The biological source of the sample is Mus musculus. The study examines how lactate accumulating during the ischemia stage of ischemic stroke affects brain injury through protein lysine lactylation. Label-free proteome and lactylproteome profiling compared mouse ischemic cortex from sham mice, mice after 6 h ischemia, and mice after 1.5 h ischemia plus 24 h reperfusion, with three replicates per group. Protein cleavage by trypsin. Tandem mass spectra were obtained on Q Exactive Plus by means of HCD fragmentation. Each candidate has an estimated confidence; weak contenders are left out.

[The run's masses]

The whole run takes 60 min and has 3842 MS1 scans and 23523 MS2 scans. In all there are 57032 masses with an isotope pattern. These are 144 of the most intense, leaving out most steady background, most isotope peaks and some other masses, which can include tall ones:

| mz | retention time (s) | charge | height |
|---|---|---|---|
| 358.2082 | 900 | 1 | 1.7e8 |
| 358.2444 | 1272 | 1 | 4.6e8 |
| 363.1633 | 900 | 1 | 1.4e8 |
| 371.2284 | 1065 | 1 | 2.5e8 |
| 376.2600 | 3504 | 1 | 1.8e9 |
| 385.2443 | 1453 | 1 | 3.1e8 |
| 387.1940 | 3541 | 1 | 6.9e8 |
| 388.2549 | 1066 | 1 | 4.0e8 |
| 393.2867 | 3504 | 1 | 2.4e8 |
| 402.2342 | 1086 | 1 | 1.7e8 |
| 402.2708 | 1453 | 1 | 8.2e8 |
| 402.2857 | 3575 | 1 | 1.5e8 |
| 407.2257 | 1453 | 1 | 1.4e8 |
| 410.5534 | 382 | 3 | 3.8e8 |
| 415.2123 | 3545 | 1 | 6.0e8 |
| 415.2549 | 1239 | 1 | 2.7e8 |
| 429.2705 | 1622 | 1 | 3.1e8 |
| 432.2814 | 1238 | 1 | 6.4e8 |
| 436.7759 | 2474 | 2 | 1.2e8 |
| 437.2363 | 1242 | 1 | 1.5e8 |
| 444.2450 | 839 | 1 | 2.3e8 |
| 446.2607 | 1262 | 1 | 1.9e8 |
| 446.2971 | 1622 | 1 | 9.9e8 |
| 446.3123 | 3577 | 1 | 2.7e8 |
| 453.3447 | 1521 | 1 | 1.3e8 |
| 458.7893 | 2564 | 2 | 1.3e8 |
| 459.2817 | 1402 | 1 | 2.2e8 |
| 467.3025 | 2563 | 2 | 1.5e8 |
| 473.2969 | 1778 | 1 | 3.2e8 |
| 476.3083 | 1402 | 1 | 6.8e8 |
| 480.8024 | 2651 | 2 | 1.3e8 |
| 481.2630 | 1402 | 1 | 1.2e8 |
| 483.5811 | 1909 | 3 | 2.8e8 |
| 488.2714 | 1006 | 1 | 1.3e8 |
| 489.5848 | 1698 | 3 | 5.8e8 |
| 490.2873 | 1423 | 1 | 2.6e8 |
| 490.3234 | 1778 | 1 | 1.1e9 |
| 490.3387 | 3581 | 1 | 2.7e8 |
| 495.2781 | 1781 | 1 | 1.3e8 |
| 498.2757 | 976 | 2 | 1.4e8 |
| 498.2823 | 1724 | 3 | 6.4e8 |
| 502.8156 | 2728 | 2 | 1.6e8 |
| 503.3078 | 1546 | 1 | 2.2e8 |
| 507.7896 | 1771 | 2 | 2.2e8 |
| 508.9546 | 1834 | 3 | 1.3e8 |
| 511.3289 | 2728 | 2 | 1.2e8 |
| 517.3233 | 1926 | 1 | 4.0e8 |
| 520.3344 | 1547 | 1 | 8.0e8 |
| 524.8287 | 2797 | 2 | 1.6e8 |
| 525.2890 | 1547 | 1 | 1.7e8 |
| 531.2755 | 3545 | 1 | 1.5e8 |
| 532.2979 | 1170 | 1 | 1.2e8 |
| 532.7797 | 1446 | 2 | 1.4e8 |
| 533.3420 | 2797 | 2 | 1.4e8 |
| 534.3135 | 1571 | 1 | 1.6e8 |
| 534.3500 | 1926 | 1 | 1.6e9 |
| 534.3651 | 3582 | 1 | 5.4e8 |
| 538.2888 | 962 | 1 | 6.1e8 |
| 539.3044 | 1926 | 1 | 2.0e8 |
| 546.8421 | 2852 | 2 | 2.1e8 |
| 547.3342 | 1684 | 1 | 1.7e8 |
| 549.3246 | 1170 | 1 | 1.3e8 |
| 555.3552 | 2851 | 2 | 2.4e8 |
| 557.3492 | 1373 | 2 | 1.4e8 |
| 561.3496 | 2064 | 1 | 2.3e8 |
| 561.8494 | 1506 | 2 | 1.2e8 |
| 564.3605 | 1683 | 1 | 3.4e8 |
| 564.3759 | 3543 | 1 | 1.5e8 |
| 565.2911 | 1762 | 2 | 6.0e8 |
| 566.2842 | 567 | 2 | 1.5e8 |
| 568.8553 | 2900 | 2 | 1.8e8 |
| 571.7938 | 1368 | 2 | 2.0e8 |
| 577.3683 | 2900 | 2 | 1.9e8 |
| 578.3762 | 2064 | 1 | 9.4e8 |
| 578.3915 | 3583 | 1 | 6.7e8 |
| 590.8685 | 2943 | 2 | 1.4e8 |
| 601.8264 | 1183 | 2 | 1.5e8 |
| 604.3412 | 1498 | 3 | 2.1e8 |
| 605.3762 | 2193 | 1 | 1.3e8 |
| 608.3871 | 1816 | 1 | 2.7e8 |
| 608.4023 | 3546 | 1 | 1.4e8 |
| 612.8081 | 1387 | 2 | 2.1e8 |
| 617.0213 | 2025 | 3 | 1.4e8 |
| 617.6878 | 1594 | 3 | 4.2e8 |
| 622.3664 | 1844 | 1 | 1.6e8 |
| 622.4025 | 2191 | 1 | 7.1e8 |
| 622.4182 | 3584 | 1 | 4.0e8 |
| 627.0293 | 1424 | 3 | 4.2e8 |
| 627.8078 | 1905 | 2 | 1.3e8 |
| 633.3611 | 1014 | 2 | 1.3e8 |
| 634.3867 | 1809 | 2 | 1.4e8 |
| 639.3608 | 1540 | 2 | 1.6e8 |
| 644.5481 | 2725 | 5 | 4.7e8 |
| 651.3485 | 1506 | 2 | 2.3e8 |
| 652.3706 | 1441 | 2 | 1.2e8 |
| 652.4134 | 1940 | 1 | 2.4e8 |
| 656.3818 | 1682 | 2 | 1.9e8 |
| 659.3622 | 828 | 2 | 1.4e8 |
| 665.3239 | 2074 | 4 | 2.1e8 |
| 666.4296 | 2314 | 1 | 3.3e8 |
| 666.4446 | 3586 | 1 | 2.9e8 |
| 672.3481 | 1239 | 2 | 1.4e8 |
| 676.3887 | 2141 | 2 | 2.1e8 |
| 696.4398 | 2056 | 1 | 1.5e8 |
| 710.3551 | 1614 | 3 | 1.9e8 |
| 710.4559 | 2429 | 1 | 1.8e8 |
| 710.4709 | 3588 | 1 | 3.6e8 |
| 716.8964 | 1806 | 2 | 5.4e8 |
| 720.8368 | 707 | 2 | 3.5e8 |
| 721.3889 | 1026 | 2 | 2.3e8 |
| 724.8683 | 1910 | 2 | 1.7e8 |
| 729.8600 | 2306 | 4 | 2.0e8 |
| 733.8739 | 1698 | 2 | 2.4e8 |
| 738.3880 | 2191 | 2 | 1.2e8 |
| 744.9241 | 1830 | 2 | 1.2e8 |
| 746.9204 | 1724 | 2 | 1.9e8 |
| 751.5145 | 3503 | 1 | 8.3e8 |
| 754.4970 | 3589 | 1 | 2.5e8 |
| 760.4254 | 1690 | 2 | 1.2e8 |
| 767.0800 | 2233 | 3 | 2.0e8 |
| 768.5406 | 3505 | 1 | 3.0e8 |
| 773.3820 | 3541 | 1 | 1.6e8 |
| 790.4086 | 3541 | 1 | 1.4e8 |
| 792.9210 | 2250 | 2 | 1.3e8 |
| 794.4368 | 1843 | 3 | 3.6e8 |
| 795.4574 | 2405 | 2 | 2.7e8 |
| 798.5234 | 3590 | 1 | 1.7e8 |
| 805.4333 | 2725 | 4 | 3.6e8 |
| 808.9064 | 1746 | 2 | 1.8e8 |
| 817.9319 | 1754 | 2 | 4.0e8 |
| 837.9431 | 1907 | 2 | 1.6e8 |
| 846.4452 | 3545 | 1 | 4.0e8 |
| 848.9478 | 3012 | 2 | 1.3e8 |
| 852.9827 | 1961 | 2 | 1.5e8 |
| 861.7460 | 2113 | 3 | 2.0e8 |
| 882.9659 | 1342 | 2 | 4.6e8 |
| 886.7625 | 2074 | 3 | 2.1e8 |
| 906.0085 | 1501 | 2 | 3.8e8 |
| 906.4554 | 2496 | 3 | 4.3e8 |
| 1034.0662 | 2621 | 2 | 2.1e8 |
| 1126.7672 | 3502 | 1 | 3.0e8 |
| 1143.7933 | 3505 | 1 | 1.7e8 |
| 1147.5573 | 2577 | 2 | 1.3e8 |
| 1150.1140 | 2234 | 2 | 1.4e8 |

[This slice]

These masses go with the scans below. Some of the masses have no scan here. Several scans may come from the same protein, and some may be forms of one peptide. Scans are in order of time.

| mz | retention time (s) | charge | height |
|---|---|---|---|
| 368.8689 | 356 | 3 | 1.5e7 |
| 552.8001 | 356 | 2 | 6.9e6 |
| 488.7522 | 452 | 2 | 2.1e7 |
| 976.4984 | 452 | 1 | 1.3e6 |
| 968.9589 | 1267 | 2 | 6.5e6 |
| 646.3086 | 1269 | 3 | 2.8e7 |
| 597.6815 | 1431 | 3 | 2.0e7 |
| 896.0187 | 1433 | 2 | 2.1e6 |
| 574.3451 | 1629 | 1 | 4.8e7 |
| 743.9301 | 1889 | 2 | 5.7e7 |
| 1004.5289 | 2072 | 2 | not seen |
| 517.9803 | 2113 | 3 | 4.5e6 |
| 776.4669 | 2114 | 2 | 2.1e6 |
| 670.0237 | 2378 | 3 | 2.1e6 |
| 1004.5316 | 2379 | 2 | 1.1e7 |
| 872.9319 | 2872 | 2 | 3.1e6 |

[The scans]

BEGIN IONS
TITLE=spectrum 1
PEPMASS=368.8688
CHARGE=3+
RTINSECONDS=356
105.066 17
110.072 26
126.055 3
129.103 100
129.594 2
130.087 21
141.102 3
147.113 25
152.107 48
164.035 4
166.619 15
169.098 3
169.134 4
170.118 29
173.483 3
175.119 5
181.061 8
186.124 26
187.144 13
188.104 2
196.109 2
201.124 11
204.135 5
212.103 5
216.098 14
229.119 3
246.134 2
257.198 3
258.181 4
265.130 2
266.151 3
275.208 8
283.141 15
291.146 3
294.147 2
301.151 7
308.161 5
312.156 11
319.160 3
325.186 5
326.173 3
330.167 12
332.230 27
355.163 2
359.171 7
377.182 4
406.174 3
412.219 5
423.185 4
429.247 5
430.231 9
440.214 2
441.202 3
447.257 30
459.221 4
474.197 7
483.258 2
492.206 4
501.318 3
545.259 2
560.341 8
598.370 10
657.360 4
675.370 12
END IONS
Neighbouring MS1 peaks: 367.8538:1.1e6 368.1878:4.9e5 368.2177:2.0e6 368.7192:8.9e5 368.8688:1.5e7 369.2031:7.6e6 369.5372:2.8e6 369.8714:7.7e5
Labelled peaks: y(1) +K (147.113), y(2) +K (275.208), y(3) +G (332.230), y(3)^2 (166.619), y(4) +D (447.257), y(5) +I (560.341), y(6) +D (675.370), b(2) +SQ (216.098), b(3) +K[+86.0368] (430.231), b(4) +D (545.259), y(1)-H2O (129.103), y(1)-NH3 (130.087), y(2)-H2O (257.198), y(2)-NH3 (258.181), y(2)-NH3^2 (129.594), y(4)-H2O (429.247), y(6)-H2O (657.360), b(3)-H2O (412.219), a(2) (188.104), int. DGK (301.151)
Sequence: SQK[+86.0368]DIDGKK
Reliability: probable, 90%

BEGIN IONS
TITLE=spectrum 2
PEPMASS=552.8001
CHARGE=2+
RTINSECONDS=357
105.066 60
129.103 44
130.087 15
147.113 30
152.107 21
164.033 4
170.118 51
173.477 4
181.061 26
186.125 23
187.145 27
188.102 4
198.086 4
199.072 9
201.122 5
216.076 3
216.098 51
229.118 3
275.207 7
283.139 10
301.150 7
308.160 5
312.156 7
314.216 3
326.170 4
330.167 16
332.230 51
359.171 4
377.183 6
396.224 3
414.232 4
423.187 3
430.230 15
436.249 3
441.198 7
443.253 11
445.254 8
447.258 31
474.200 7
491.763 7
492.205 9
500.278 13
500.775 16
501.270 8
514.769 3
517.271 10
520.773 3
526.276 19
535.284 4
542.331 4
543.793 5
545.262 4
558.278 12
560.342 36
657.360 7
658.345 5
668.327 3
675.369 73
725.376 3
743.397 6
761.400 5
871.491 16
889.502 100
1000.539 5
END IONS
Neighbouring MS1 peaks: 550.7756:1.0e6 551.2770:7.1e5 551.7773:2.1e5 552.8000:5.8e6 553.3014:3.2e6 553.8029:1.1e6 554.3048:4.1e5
The same neutral mass as scan 1, in a different charge state and at about the same time. Shared peaks include scan 1's b(3), b(4), y(1), y(2), y(3), y(4), y(5) and y(6).
Labelled peaks: y(1) +K (147.113), y(2) +K (275.207), y(3) +G (332.230), y(4) +D (447.258), y(5) +I (560.342), y(6) +D (675.369), y(7) +K[+86.0368] (889.502), y(7)^2 (445.254), b(2) +SQ (216.098), b(3) +K[+86.0368] (430.230), b(4) +D (545.262), b(5) +I (658.345), y(1)-H2O (129.103), y(1)-NH3 (130.087), y(5)-H2O (542.331), y(6)-H2O (657.360), y(7)-H2O (871.491), y(7)-H2O^2 (436.249), y(8)-NH3 (1000.539), y(8)-H2O^2 (500.278), y(8)-NH3^2 (500.775), b(2)-H2O (198.086), b(2)-NH3 (199.072), a(2) (188.102), parent-H2O^2 (543.793), int. GK (186.125), int. DI-CO (201.122), int. DI (229.118), int. DGK (301.150), int. K[+86.0368]D (330.167), int. K[+86.0368]DI (443.253), int. K[+86.0368]DID (558.278)
Sequence: SQK[+86.0368]DIDGKK
Reliability: probable, 90%

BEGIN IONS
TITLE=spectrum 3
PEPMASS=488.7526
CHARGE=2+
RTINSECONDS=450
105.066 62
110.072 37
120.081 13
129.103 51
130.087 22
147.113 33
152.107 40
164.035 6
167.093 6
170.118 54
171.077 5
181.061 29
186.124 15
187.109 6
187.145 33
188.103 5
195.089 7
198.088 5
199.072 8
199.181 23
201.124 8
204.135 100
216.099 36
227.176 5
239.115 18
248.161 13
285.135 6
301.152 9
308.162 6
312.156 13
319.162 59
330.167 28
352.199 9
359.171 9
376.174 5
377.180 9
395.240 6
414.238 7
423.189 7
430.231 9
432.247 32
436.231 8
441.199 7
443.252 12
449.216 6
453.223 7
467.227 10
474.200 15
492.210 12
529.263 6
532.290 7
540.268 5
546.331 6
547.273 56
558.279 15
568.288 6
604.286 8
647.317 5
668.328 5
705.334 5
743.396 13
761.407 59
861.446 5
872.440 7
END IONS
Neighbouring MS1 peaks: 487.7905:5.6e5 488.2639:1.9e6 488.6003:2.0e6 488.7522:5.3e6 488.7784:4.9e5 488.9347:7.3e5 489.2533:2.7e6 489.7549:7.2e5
Compared with scan 1, the neutral mass is about 128.09 Da lighter. Recurring here: that scan's b(2), b(3) and y(1). Moved by the same mass: scan 1's y(3) to 204.135 (y(2) here), y(4) to 319.162 (y(3) here), y(5) to 432.247 (y(4) here), y(6) to 547.273 (y(5) here).
Labelled peaks: y(1) +K (147.113), y(2) +G (204.135), y(3) +D (319.162), y(4) +I (432.247), y(5) +D (547.273), y(6) +K[+86.0368] (761.407), b(2) +SQ (216.099), b(3) +K[+86.0368] (430.231), y(1)-H2O (129.103), y(1)-NH3 (130.087), y(2)-H2O (186.124), y(2)-NH3 (187.109), y(3)-H2O (301.152), y(4)-H2O (414.238), y(5)-H2O (529.263), y(6)-H2O (743.396), y(7)-NH3 (872.440), y(7)-H2O^2 (436.231), b(2)-H2O (198.088), b(2)-NH3 (199.072), a(2) (188.103), int. K[+86.0368]D (330.167), int. K[+86.0368]DI (443.252), int. K[+86.0368]DID (558.279)
Sequence: SQK[+86.0368]DIDGK
Reliability: probable, 90%

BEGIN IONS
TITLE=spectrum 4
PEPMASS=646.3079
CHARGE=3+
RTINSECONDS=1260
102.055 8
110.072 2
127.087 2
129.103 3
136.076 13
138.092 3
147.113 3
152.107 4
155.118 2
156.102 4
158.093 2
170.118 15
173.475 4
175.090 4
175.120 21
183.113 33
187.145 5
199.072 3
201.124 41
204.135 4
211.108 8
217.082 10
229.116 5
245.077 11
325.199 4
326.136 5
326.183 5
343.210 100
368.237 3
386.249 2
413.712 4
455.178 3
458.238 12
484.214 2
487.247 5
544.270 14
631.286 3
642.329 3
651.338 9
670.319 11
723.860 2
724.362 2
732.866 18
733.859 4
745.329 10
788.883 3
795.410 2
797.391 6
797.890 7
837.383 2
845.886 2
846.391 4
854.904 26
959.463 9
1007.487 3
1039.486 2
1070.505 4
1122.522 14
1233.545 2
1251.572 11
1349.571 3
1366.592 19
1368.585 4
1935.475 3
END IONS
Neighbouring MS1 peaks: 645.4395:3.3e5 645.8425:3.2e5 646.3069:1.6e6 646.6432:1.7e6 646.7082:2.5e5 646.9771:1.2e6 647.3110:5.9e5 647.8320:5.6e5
Labelled peaks: y(1) +R (175.120), y(3) +PA (343.210), y(4) +D (458.238), y(6) +PD (670.319), y(7)^2 +R (413.712), y(8)^2 +F (487.247), y(9)^2 +N (544.270), y(10)^2 +K[+86.0368] (651.338), y(11)^2 +Y (732.866), y(12)^2 +E (797.391), y(13)^2 +D (854.904), b(2) +EV (229.116), b(13)^2 (846.391), y(1)-NH3 (158.093), y(3)-H2O (325.199), y(3)-NH3 (326.183), y(9)-NH3 (1070.505), y(10)-H2O^2 (642.329), y(11)-H2O^2 (723.860), y(11)-NH3^2 (724.362), y(12)-NH3^2 (788.883), b(2)-H2O (211.108), b(3)-H2O (326.136), b(4)-H2O (455.178), b(13)-H2O^2 (837.383), a(1) (102.055), a(2) (201.124), int. DE-CO (217.082), int. DE (245.077), int. RPDD (484.214), imm. Y (136.076), y(12)^2 M+1 (797.890)
Sequence: EVDEYK[+86.0368]NFRPDDPAR
Reliability: probable, 90%

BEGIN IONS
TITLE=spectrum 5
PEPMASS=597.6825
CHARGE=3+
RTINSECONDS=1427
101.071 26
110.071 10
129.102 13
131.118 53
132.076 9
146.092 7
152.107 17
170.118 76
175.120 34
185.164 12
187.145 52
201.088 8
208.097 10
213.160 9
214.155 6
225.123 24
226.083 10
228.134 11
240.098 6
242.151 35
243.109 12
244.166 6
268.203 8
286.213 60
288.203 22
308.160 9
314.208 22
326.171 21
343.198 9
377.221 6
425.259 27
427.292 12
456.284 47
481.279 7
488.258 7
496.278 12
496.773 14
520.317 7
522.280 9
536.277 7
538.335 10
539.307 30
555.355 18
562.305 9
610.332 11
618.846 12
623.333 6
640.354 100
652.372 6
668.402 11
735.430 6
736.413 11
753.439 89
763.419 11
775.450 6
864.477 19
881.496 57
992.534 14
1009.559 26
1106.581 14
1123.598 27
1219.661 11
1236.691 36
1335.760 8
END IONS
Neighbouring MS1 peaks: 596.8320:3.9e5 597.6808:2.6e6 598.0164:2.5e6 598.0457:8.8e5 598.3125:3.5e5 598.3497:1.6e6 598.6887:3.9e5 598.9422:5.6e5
Labelled peaks: y(1) +R (175.120), y(2) +I (288.203), y(3) +H (425.259), y(4) +N (539.307), y(5) +T (640.354), y(6) +L (753.439), y(6)^2 (377.221), y(7) +Q (881.496), y(8) +Q (1009.559), y(9) +N (1123.598), y(9)^2 (562.305), y(10) +L (1236.691), y(10)^2 (618.846), y(11) +V (1335.760), y(12)^2 +K[+86.0368] (775.450), b(2) +LQ (242.151), b(3) +K[+86.0368] (456.284), b(4) +V (555.355), y(4)-NH3 (522.280), y(5)-NH3 (623.333), y(6)-H2O (735.430), y(6)-NH3 (736.413), y(7)-NH3 (864.477), y(8)-NH3 (992.534), y(8)-H2O^2 (496.278), y(8)-NH3^2 (496.773), y(9)-NH3 (1106.581), y(10)-NH3 (1219.661), y(10)-NH3^2 (610.332), b(2)-NH3 (225.123), a(2) (214.155), int. VL-CO (185.164), int. VL (213.160), int. LN (228.134), int. NQ (243.109), int. K[+86.0368]V-CO (286.213), int. K[+86.0368]V (314.208), int. QK[+86.0368] (343.198), int. K[+86.0368]VL (427.292), imm. Q (101.071), imm. H (110.071)
Sequence: LQK[+86.0368]VLNQQLTNHIR
Reliability: probable, 90%

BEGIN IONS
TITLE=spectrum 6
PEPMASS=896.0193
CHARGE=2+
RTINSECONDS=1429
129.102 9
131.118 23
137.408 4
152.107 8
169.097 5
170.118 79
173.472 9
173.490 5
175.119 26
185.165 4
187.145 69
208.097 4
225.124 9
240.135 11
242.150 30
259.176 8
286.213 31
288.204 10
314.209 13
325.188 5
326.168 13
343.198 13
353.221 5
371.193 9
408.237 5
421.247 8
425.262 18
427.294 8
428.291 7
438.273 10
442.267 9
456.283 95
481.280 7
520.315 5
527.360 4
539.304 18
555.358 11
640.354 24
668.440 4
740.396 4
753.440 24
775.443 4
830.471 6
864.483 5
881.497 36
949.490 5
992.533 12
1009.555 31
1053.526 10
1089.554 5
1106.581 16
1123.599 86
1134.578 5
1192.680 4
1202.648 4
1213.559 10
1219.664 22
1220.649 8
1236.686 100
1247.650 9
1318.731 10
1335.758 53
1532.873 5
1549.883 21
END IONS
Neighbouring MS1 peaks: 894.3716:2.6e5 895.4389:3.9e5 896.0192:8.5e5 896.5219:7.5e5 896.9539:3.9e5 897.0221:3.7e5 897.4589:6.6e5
The same neutral mass as scan 5, at another charge and at about the same time. Recurring here: scan 5's y(5), y(6), y(7), y(8), y(9), y(10), y(11) and y(12)^2.
Labelled peaks: y(1) +R (175.119), y(2) +I (288.204), y(3) +H (425.262), y(4) +N (539.304), y(5) +T (640.354), y(6) +L (753.440), y(7) +Q (881.497), y(8) +Q (1009.555), y(9) +N (1123.599), y(10) +L (1236.686), y(11) +V (1335.758), y(12) +K[+86.0368] (1549.883), y(12)^2 (775.443), b(2) +LQ (242.150), b(3) +K[+86.0368] (456.283), b(5) +VL (668.440), y(3)-NH3 (408.237), y(8)-NH3 (992.533), y(9)-NH3 (1106.581), y(10)-NH3 (1219.664), y(11)-NH3 (1318.731), y(13)-H2O^2 (830.471), b(2)-NH3 (225.124), b(3)-H2O (438.273), a(3) (428.291), int. K[+86.0368]V-CO (286.213), int. K[+86.0368]V (314.209), int. QK[+86.0368] (343.198), int. K[+86.0368]VL (427.294), int. QK[+86.0368]V (442.267)
Sequence: LQK[+86.0368]VLNQQLTNHIR
Reliability: probable, 90%

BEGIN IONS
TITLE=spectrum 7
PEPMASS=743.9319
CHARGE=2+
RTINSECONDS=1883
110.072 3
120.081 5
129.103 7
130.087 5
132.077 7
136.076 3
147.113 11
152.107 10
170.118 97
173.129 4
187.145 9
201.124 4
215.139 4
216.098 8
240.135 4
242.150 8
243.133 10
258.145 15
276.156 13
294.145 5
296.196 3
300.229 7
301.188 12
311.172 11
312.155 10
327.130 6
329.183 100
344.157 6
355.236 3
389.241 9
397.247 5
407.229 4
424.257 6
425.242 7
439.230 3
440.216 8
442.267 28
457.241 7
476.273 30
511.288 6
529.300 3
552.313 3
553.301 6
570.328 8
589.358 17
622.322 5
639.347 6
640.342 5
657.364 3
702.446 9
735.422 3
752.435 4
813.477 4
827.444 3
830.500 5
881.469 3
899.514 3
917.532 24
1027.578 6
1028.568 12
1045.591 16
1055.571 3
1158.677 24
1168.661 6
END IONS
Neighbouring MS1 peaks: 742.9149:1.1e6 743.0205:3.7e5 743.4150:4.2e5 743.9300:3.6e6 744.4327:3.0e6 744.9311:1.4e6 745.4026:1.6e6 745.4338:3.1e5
Labelled peaks: y(1) +K (147.113), y(2) +E (276.156), y(3) +I (389.241), y(4) +S (476.273), y(5) +L (589.358), y(6) +L (702.446), y(7) +Q (830.500), y(8) +S (917.532), y(9) +Q (1045.591), y(10) +L (1158.677), b(2) +NK[+86.0368] (329.183), b(3) +L (442.267), b(4) +Q (570.328), b(5) +S (657.364), y(1)-H2O (129.103), y(1)-NH3 (130.087), y(2)-H2O (258.145), y(7)-NH3 (813.477), y(9)-H2O (1027.578), y(9)-NH3 (1028.568), b(2)-H2O (311.172), b(2)-NH3 (312.155), b(3)-H2O (424.257), b(3)-NH3 (425.242), b(4)-H2O (552.313), b(4)-NH3 (553.301), b(5)-H2O (639.347), b(7)-NH3 (881.469), a(2) (301.188), parent-NH3^2 (735.422), int. LS-CO (173.129), int. LS (201.124), int. IE-CO (215.139), int. QS (216.098), int. LQ (242.150), int. IE (243.133), int. QSQ (344.157), int. QLL (355.236), int. LQSQ (457.241)
Sequence: NK[+86.0368]LQSQLLSIEK
Reliability: probable, 90%

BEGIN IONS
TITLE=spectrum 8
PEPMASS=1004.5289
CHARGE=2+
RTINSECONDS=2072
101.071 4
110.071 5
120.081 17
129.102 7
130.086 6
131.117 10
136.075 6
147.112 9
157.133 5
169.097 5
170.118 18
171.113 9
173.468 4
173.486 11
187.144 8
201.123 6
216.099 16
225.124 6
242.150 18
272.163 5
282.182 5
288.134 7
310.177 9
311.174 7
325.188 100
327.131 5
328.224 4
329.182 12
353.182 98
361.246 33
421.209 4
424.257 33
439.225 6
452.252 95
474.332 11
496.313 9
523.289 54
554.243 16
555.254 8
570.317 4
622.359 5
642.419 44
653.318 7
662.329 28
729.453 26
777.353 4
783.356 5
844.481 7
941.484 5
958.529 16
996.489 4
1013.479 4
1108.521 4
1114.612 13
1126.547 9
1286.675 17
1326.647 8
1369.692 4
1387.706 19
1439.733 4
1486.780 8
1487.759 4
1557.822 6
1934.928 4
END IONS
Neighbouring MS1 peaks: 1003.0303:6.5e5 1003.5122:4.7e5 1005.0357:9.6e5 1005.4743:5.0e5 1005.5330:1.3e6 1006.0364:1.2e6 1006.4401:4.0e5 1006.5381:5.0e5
Labelled peaks: y(1) +K (147.112), y(2) +Y (310.177), y(3) +E (439.225), y(4) +D (554.243), y(5) +V (653.318), y(7) +K[+86.0368]E (996.489), b(2) +LQ (242.150), b(3) +S (329.182), b(5) +QL (570.317), y(1)-H2O (129.102), y(1)-NH3 (130.086), y(3)-H2O (421.209), y(8)-NH3 (1108.521), b(2)-NH3 (225.124), b(3)-H2O (311.174), imm. Q (101.071), imm. Y (136.075)
Sequence: LQSQLLSIEK[+86.0368]EVDEYK
Reliability: possible, 40%

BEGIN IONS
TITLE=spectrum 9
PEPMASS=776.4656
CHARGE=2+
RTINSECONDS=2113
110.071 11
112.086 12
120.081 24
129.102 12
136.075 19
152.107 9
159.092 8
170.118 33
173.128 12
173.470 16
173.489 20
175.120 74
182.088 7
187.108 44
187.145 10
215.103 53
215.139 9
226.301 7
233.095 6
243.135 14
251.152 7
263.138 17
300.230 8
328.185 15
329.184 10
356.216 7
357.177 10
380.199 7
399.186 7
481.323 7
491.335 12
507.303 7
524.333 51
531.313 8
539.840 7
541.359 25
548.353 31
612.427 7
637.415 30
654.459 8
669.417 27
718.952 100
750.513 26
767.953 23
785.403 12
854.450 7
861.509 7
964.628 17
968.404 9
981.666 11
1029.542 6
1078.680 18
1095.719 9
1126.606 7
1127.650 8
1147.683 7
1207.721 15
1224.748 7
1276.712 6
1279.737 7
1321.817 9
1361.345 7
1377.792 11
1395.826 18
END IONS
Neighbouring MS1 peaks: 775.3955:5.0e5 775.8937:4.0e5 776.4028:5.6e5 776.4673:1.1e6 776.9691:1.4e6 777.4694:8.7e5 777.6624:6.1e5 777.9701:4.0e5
Labelled peaks: y(1) +R (175.120), y(4) +PLR (541.359), y(7) +K[+86.0368]LL (981.666), y(7)^2 (491.335), y(8) +N (1095.719), y(8)^2 (548.353), y(9) +E (1224.748), y(10)^2 +L (669.417), y(11)^2 +V (718.952), b(2) +DV (215.103), b(3) +L (328.185), b(6) +ENK[+86.0368] (785.403), b(11) (1377.792), y(4)-NH3 (524.333), y(5)-NH3 (637.415), y(6)-NH3 (750.513), y(7)-NH3 (964.628), y(8)-NH3 (1078.680), y(8)-NH3^2 (539.840), y(9)-NH3 (1207.721), a(2) (187.108), parent-NH3^2 (767.953), int. LE-CO (215.139), int. LE (243.135), int. NK[+86.0368] (329.184), int. LEN (357.177), imm. R-NH3 (112.086)
Sequence: DVLENK[+86.0368]LLPLRR
Reliability: probable, 90%

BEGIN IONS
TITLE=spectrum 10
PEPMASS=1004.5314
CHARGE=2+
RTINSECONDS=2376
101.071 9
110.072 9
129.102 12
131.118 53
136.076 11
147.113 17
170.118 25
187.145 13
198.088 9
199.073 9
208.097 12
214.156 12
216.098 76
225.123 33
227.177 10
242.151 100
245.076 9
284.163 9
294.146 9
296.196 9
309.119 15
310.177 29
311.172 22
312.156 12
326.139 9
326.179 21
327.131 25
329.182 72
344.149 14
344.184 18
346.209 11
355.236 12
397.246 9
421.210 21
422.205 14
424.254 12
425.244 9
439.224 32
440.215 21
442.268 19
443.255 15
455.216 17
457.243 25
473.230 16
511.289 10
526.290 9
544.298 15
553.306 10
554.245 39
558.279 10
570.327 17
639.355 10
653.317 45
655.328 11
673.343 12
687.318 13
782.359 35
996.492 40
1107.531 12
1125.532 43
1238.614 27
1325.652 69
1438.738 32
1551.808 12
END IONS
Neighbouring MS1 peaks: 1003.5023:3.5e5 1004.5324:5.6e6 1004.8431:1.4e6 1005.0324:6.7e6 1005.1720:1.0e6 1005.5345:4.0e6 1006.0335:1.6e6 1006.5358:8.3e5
Labelled peaks: y(1) +K (147.113), y(2) +Y (310.177), y(3) +E (439.224), y(4) +D (554.245), y(5) +V (653.317), y(6) +E (782.359), y(7) +K[+86.0368] (996.492), y(8) +E (1125.532), y(9) +I (1238.614), y(10) +S (1325.652), y(11) +L (1438.738), y(12) +L (1551.808), b(2) +LQ (242.151), b(3) +S (329.182), b(4) +Q (457.243), b(5) +L (570.327), y(1)-H2O (129.102), y(3)-H2O (421.210), y(8)-H2O (1107.531), b(2)-NH3 (225.123), b(3)-H2O (311.172), b(3)-NH3 (312.156), b(4)-NH3 (440.215), b(5)-NH3 (553.306), a(2) (214.156), int. QS-H2O (198.088), int. QS (216.098), int. LL (227.177), int. DE (245.076), int. EVD (344.149), int. EK[+86.0368] (344.184), int. QLL (355.236), int. K[+86.0368]EV-H2O (425.244), int. SQLL (442.268), int. K[+86.0368]EV (443.255), int. SIEK[+86.0368] (544.298), int. K[+86.0368]EVD (558.279), imm. Q (101.071), imm. Y (136.076)
Sequence: LQSQLLSIEK[+86.0368]EVDEYK
Reliability: probable, 90%

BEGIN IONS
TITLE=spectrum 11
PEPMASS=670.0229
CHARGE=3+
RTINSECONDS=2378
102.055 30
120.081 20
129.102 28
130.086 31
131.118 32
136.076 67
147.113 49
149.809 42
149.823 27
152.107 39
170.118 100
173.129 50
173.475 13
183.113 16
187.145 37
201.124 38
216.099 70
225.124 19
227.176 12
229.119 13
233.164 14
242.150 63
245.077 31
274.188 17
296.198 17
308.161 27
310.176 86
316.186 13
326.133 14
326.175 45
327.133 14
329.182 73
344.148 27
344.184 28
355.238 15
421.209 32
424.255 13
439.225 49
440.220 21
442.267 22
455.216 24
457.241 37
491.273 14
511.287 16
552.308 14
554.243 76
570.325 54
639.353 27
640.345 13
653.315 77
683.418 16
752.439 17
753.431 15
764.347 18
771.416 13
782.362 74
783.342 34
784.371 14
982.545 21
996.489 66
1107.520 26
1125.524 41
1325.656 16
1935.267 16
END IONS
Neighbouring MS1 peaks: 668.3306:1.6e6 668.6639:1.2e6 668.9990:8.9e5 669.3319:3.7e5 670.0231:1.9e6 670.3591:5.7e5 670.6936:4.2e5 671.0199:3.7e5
Same neutral mass as scan 10, at another charge and at about the same time. Recurring here: that scan's y(1), y(2), y(4), y(5), y(6), y(7), y(8) and y(10).
Labelled peaks: y(1) +K (147.113), y(2) +Y (310.176), y(4) +DE (554.243), y(5) +V (653.315), y(6) +E (782.362), y(7) +K[+86.0368] (996.489), y(8) +E (1125.524), y(10) +SI (1325.656), b(2) +LQ (242.150), b(3) +S (329.182), b(4) +Q (457.241), b(5) +L (570.325), y(1)-H2O (129.102), y(1)-NH3 (130.086), y(3)-H2O (421.209), y(6)-H2O (764.347), y(8)-H2O (1107.520), b(2)-NH3 (225.124), int. LS-CO (173.129), int. LS-H2O (183.113), int. LS (201.124), int. QS (216.099), int. LL (227.176), int. EV (229.119), int. DE (245.077), int. EK[+86.0368]-CO (316.186), int. EVD-H2O (326.133), int. EVD (344.148), int. EK[+86.0368] (344.184), int. SQLL (442.267), imm. E (102.055), imm. Y (136.076)
Sequence: LQSQLLSIEK[+86.0368]EVDEYK
Reliability: probable, 90%

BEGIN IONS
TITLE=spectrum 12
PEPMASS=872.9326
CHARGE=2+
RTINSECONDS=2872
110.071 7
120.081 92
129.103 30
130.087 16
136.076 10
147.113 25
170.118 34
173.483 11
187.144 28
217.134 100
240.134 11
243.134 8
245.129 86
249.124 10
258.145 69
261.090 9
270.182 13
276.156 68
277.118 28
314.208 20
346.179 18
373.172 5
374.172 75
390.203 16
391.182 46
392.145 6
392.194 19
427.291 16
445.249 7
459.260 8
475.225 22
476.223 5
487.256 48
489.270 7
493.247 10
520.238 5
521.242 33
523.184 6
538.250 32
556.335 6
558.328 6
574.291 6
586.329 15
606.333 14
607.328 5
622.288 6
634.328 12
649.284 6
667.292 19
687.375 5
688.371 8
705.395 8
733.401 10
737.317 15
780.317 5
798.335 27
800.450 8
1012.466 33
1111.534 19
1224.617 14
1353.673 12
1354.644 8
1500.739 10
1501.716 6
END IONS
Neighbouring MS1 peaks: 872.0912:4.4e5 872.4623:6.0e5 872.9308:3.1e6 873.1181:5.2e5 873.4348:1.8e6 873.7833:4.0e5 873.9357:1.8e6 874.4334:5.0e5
Labelled peaks: y(1) +K (147.113), y(2) +E (276.156), y(3) +D (391.182), y(4) +F (538.250), y(5) +E (667.292), y(6) +M (798.335), y(7) +K[+86.0368] (1012.466), y(8) +V (1111.534), y(9) +L (1224.617), y(10) +E (1353.673), y(11) +F (1500.739), b(2) +FP (245.129), b(3) +F (392.194), b(4) +E (521.242), b(5) +L (634.328), b(6) +V (733.401), y(1)-H2O (129.103), y(1)-NH3 (130.087), y(2)-H2O (258.145), y(3)-H2O (373.172), y(4)-H2O (520.238), y(5)-H2O (649.284), y(6)-H2O (780.317), a(2) (217.134), a(4) (493.247), a(5) (606.333), a(6) (705.395), int. EL (243.134), int. FE-CO (249.124), int. ME (261.090), int. FE (277.118), int. VK[+86.0368] (314.208), int. K[+86.0368]M (346.179), int. PFE (374.172), int. FEL (390.203), int. EFD (392.145), int. LVK[+86.0368] (427.291), int. VK[+86.0368]M (445.249), int. K[+86.0368]ME (475.225), int. PFEL (487.256), int. FELV (489.270), int. MEFD (523.184), int. ELVK[+86.0368] (556.335), int. LVK[+86.0368]M (558.328), int. VK[+86.0368]ME (574.291), int. PFELV (586.329), int. K[+86.0368]MEF (622.288), imm. F (120.081)
Sequence: FPFELVK[+86.0368]MEFDEK
Reliability: probable, 90%

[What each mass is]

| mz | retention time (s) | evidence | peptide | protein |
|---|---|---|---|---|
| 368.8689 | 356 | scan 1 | SQK[+86.0368]DIDGKK | Dnm1 (or a close relative) |
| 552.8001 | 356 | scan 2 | SQK[+86.0368]DIDGKK | Dnm1 (or a close relative) |
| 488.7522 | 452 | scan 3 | SQK[+86.0368]DIDGK | Dnm1 (or a close relative) |
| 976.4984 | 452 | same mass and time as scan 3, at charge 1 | SQK[+86.0368]DIDGK | Dnm1 (or a close relative) |
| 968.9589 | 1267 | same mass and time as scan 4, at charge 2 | EVDEYK[+86.0368]NFRPDDPAR | Dnm1 |
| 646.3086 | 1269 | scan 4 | EVDEYK[+86.0368]NFRPDDPAR | Dnm1 |
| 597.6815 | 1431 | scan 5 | LQK[+86.0368]VLNQQLTNHIR | Dnm1 (or a close relative) |
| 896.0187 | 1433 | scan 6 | LQK[+86.0368]VLNQQLTNHIR | Dnm1 (or a close relative) |
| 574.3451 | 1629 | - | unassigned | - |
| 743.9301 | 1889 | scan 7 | NK[+86.0368]LQSQLLSIEK | Dnm1 |
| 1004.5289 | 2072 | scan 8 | LQSQLLSIEK[+86.0368]EVDEYK (only a guess) | Dnm1, if the peptide is right |
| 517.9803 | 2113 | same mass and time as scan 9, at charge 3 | DVLENK[+86.0368]LLPLRR | Dnm1 (or a close relative) |
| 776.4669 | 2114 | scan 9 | DVLENK[+86.0368]LLPLRR | Dnm1 (or a close relative) |
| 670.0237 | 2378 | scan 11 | LQSQLLSIEK[+86.0368]EVDEYK | Dnm1 |
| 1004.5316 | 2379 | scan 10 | LQSQLLSIEK[+86.0368]EVDEYK | Dnm1 |
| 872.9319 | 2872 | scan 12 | FPFELVK[+86.0368]MEFDEK | Dnm1 (or a close relative) |

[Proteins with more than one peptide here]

- Scans 1, 2, 3, 4, 5, 6, 7, 9, 10, 11 and 12: 8 peptides of Dynamin-1 (Dnm1, P39053). These scans cover residues 218-229, 238-246, 277-290, 298-324 and 370-382 of its 867 residues. 5 of the peptides could also come from a close relative. Scan 8 may belong here too.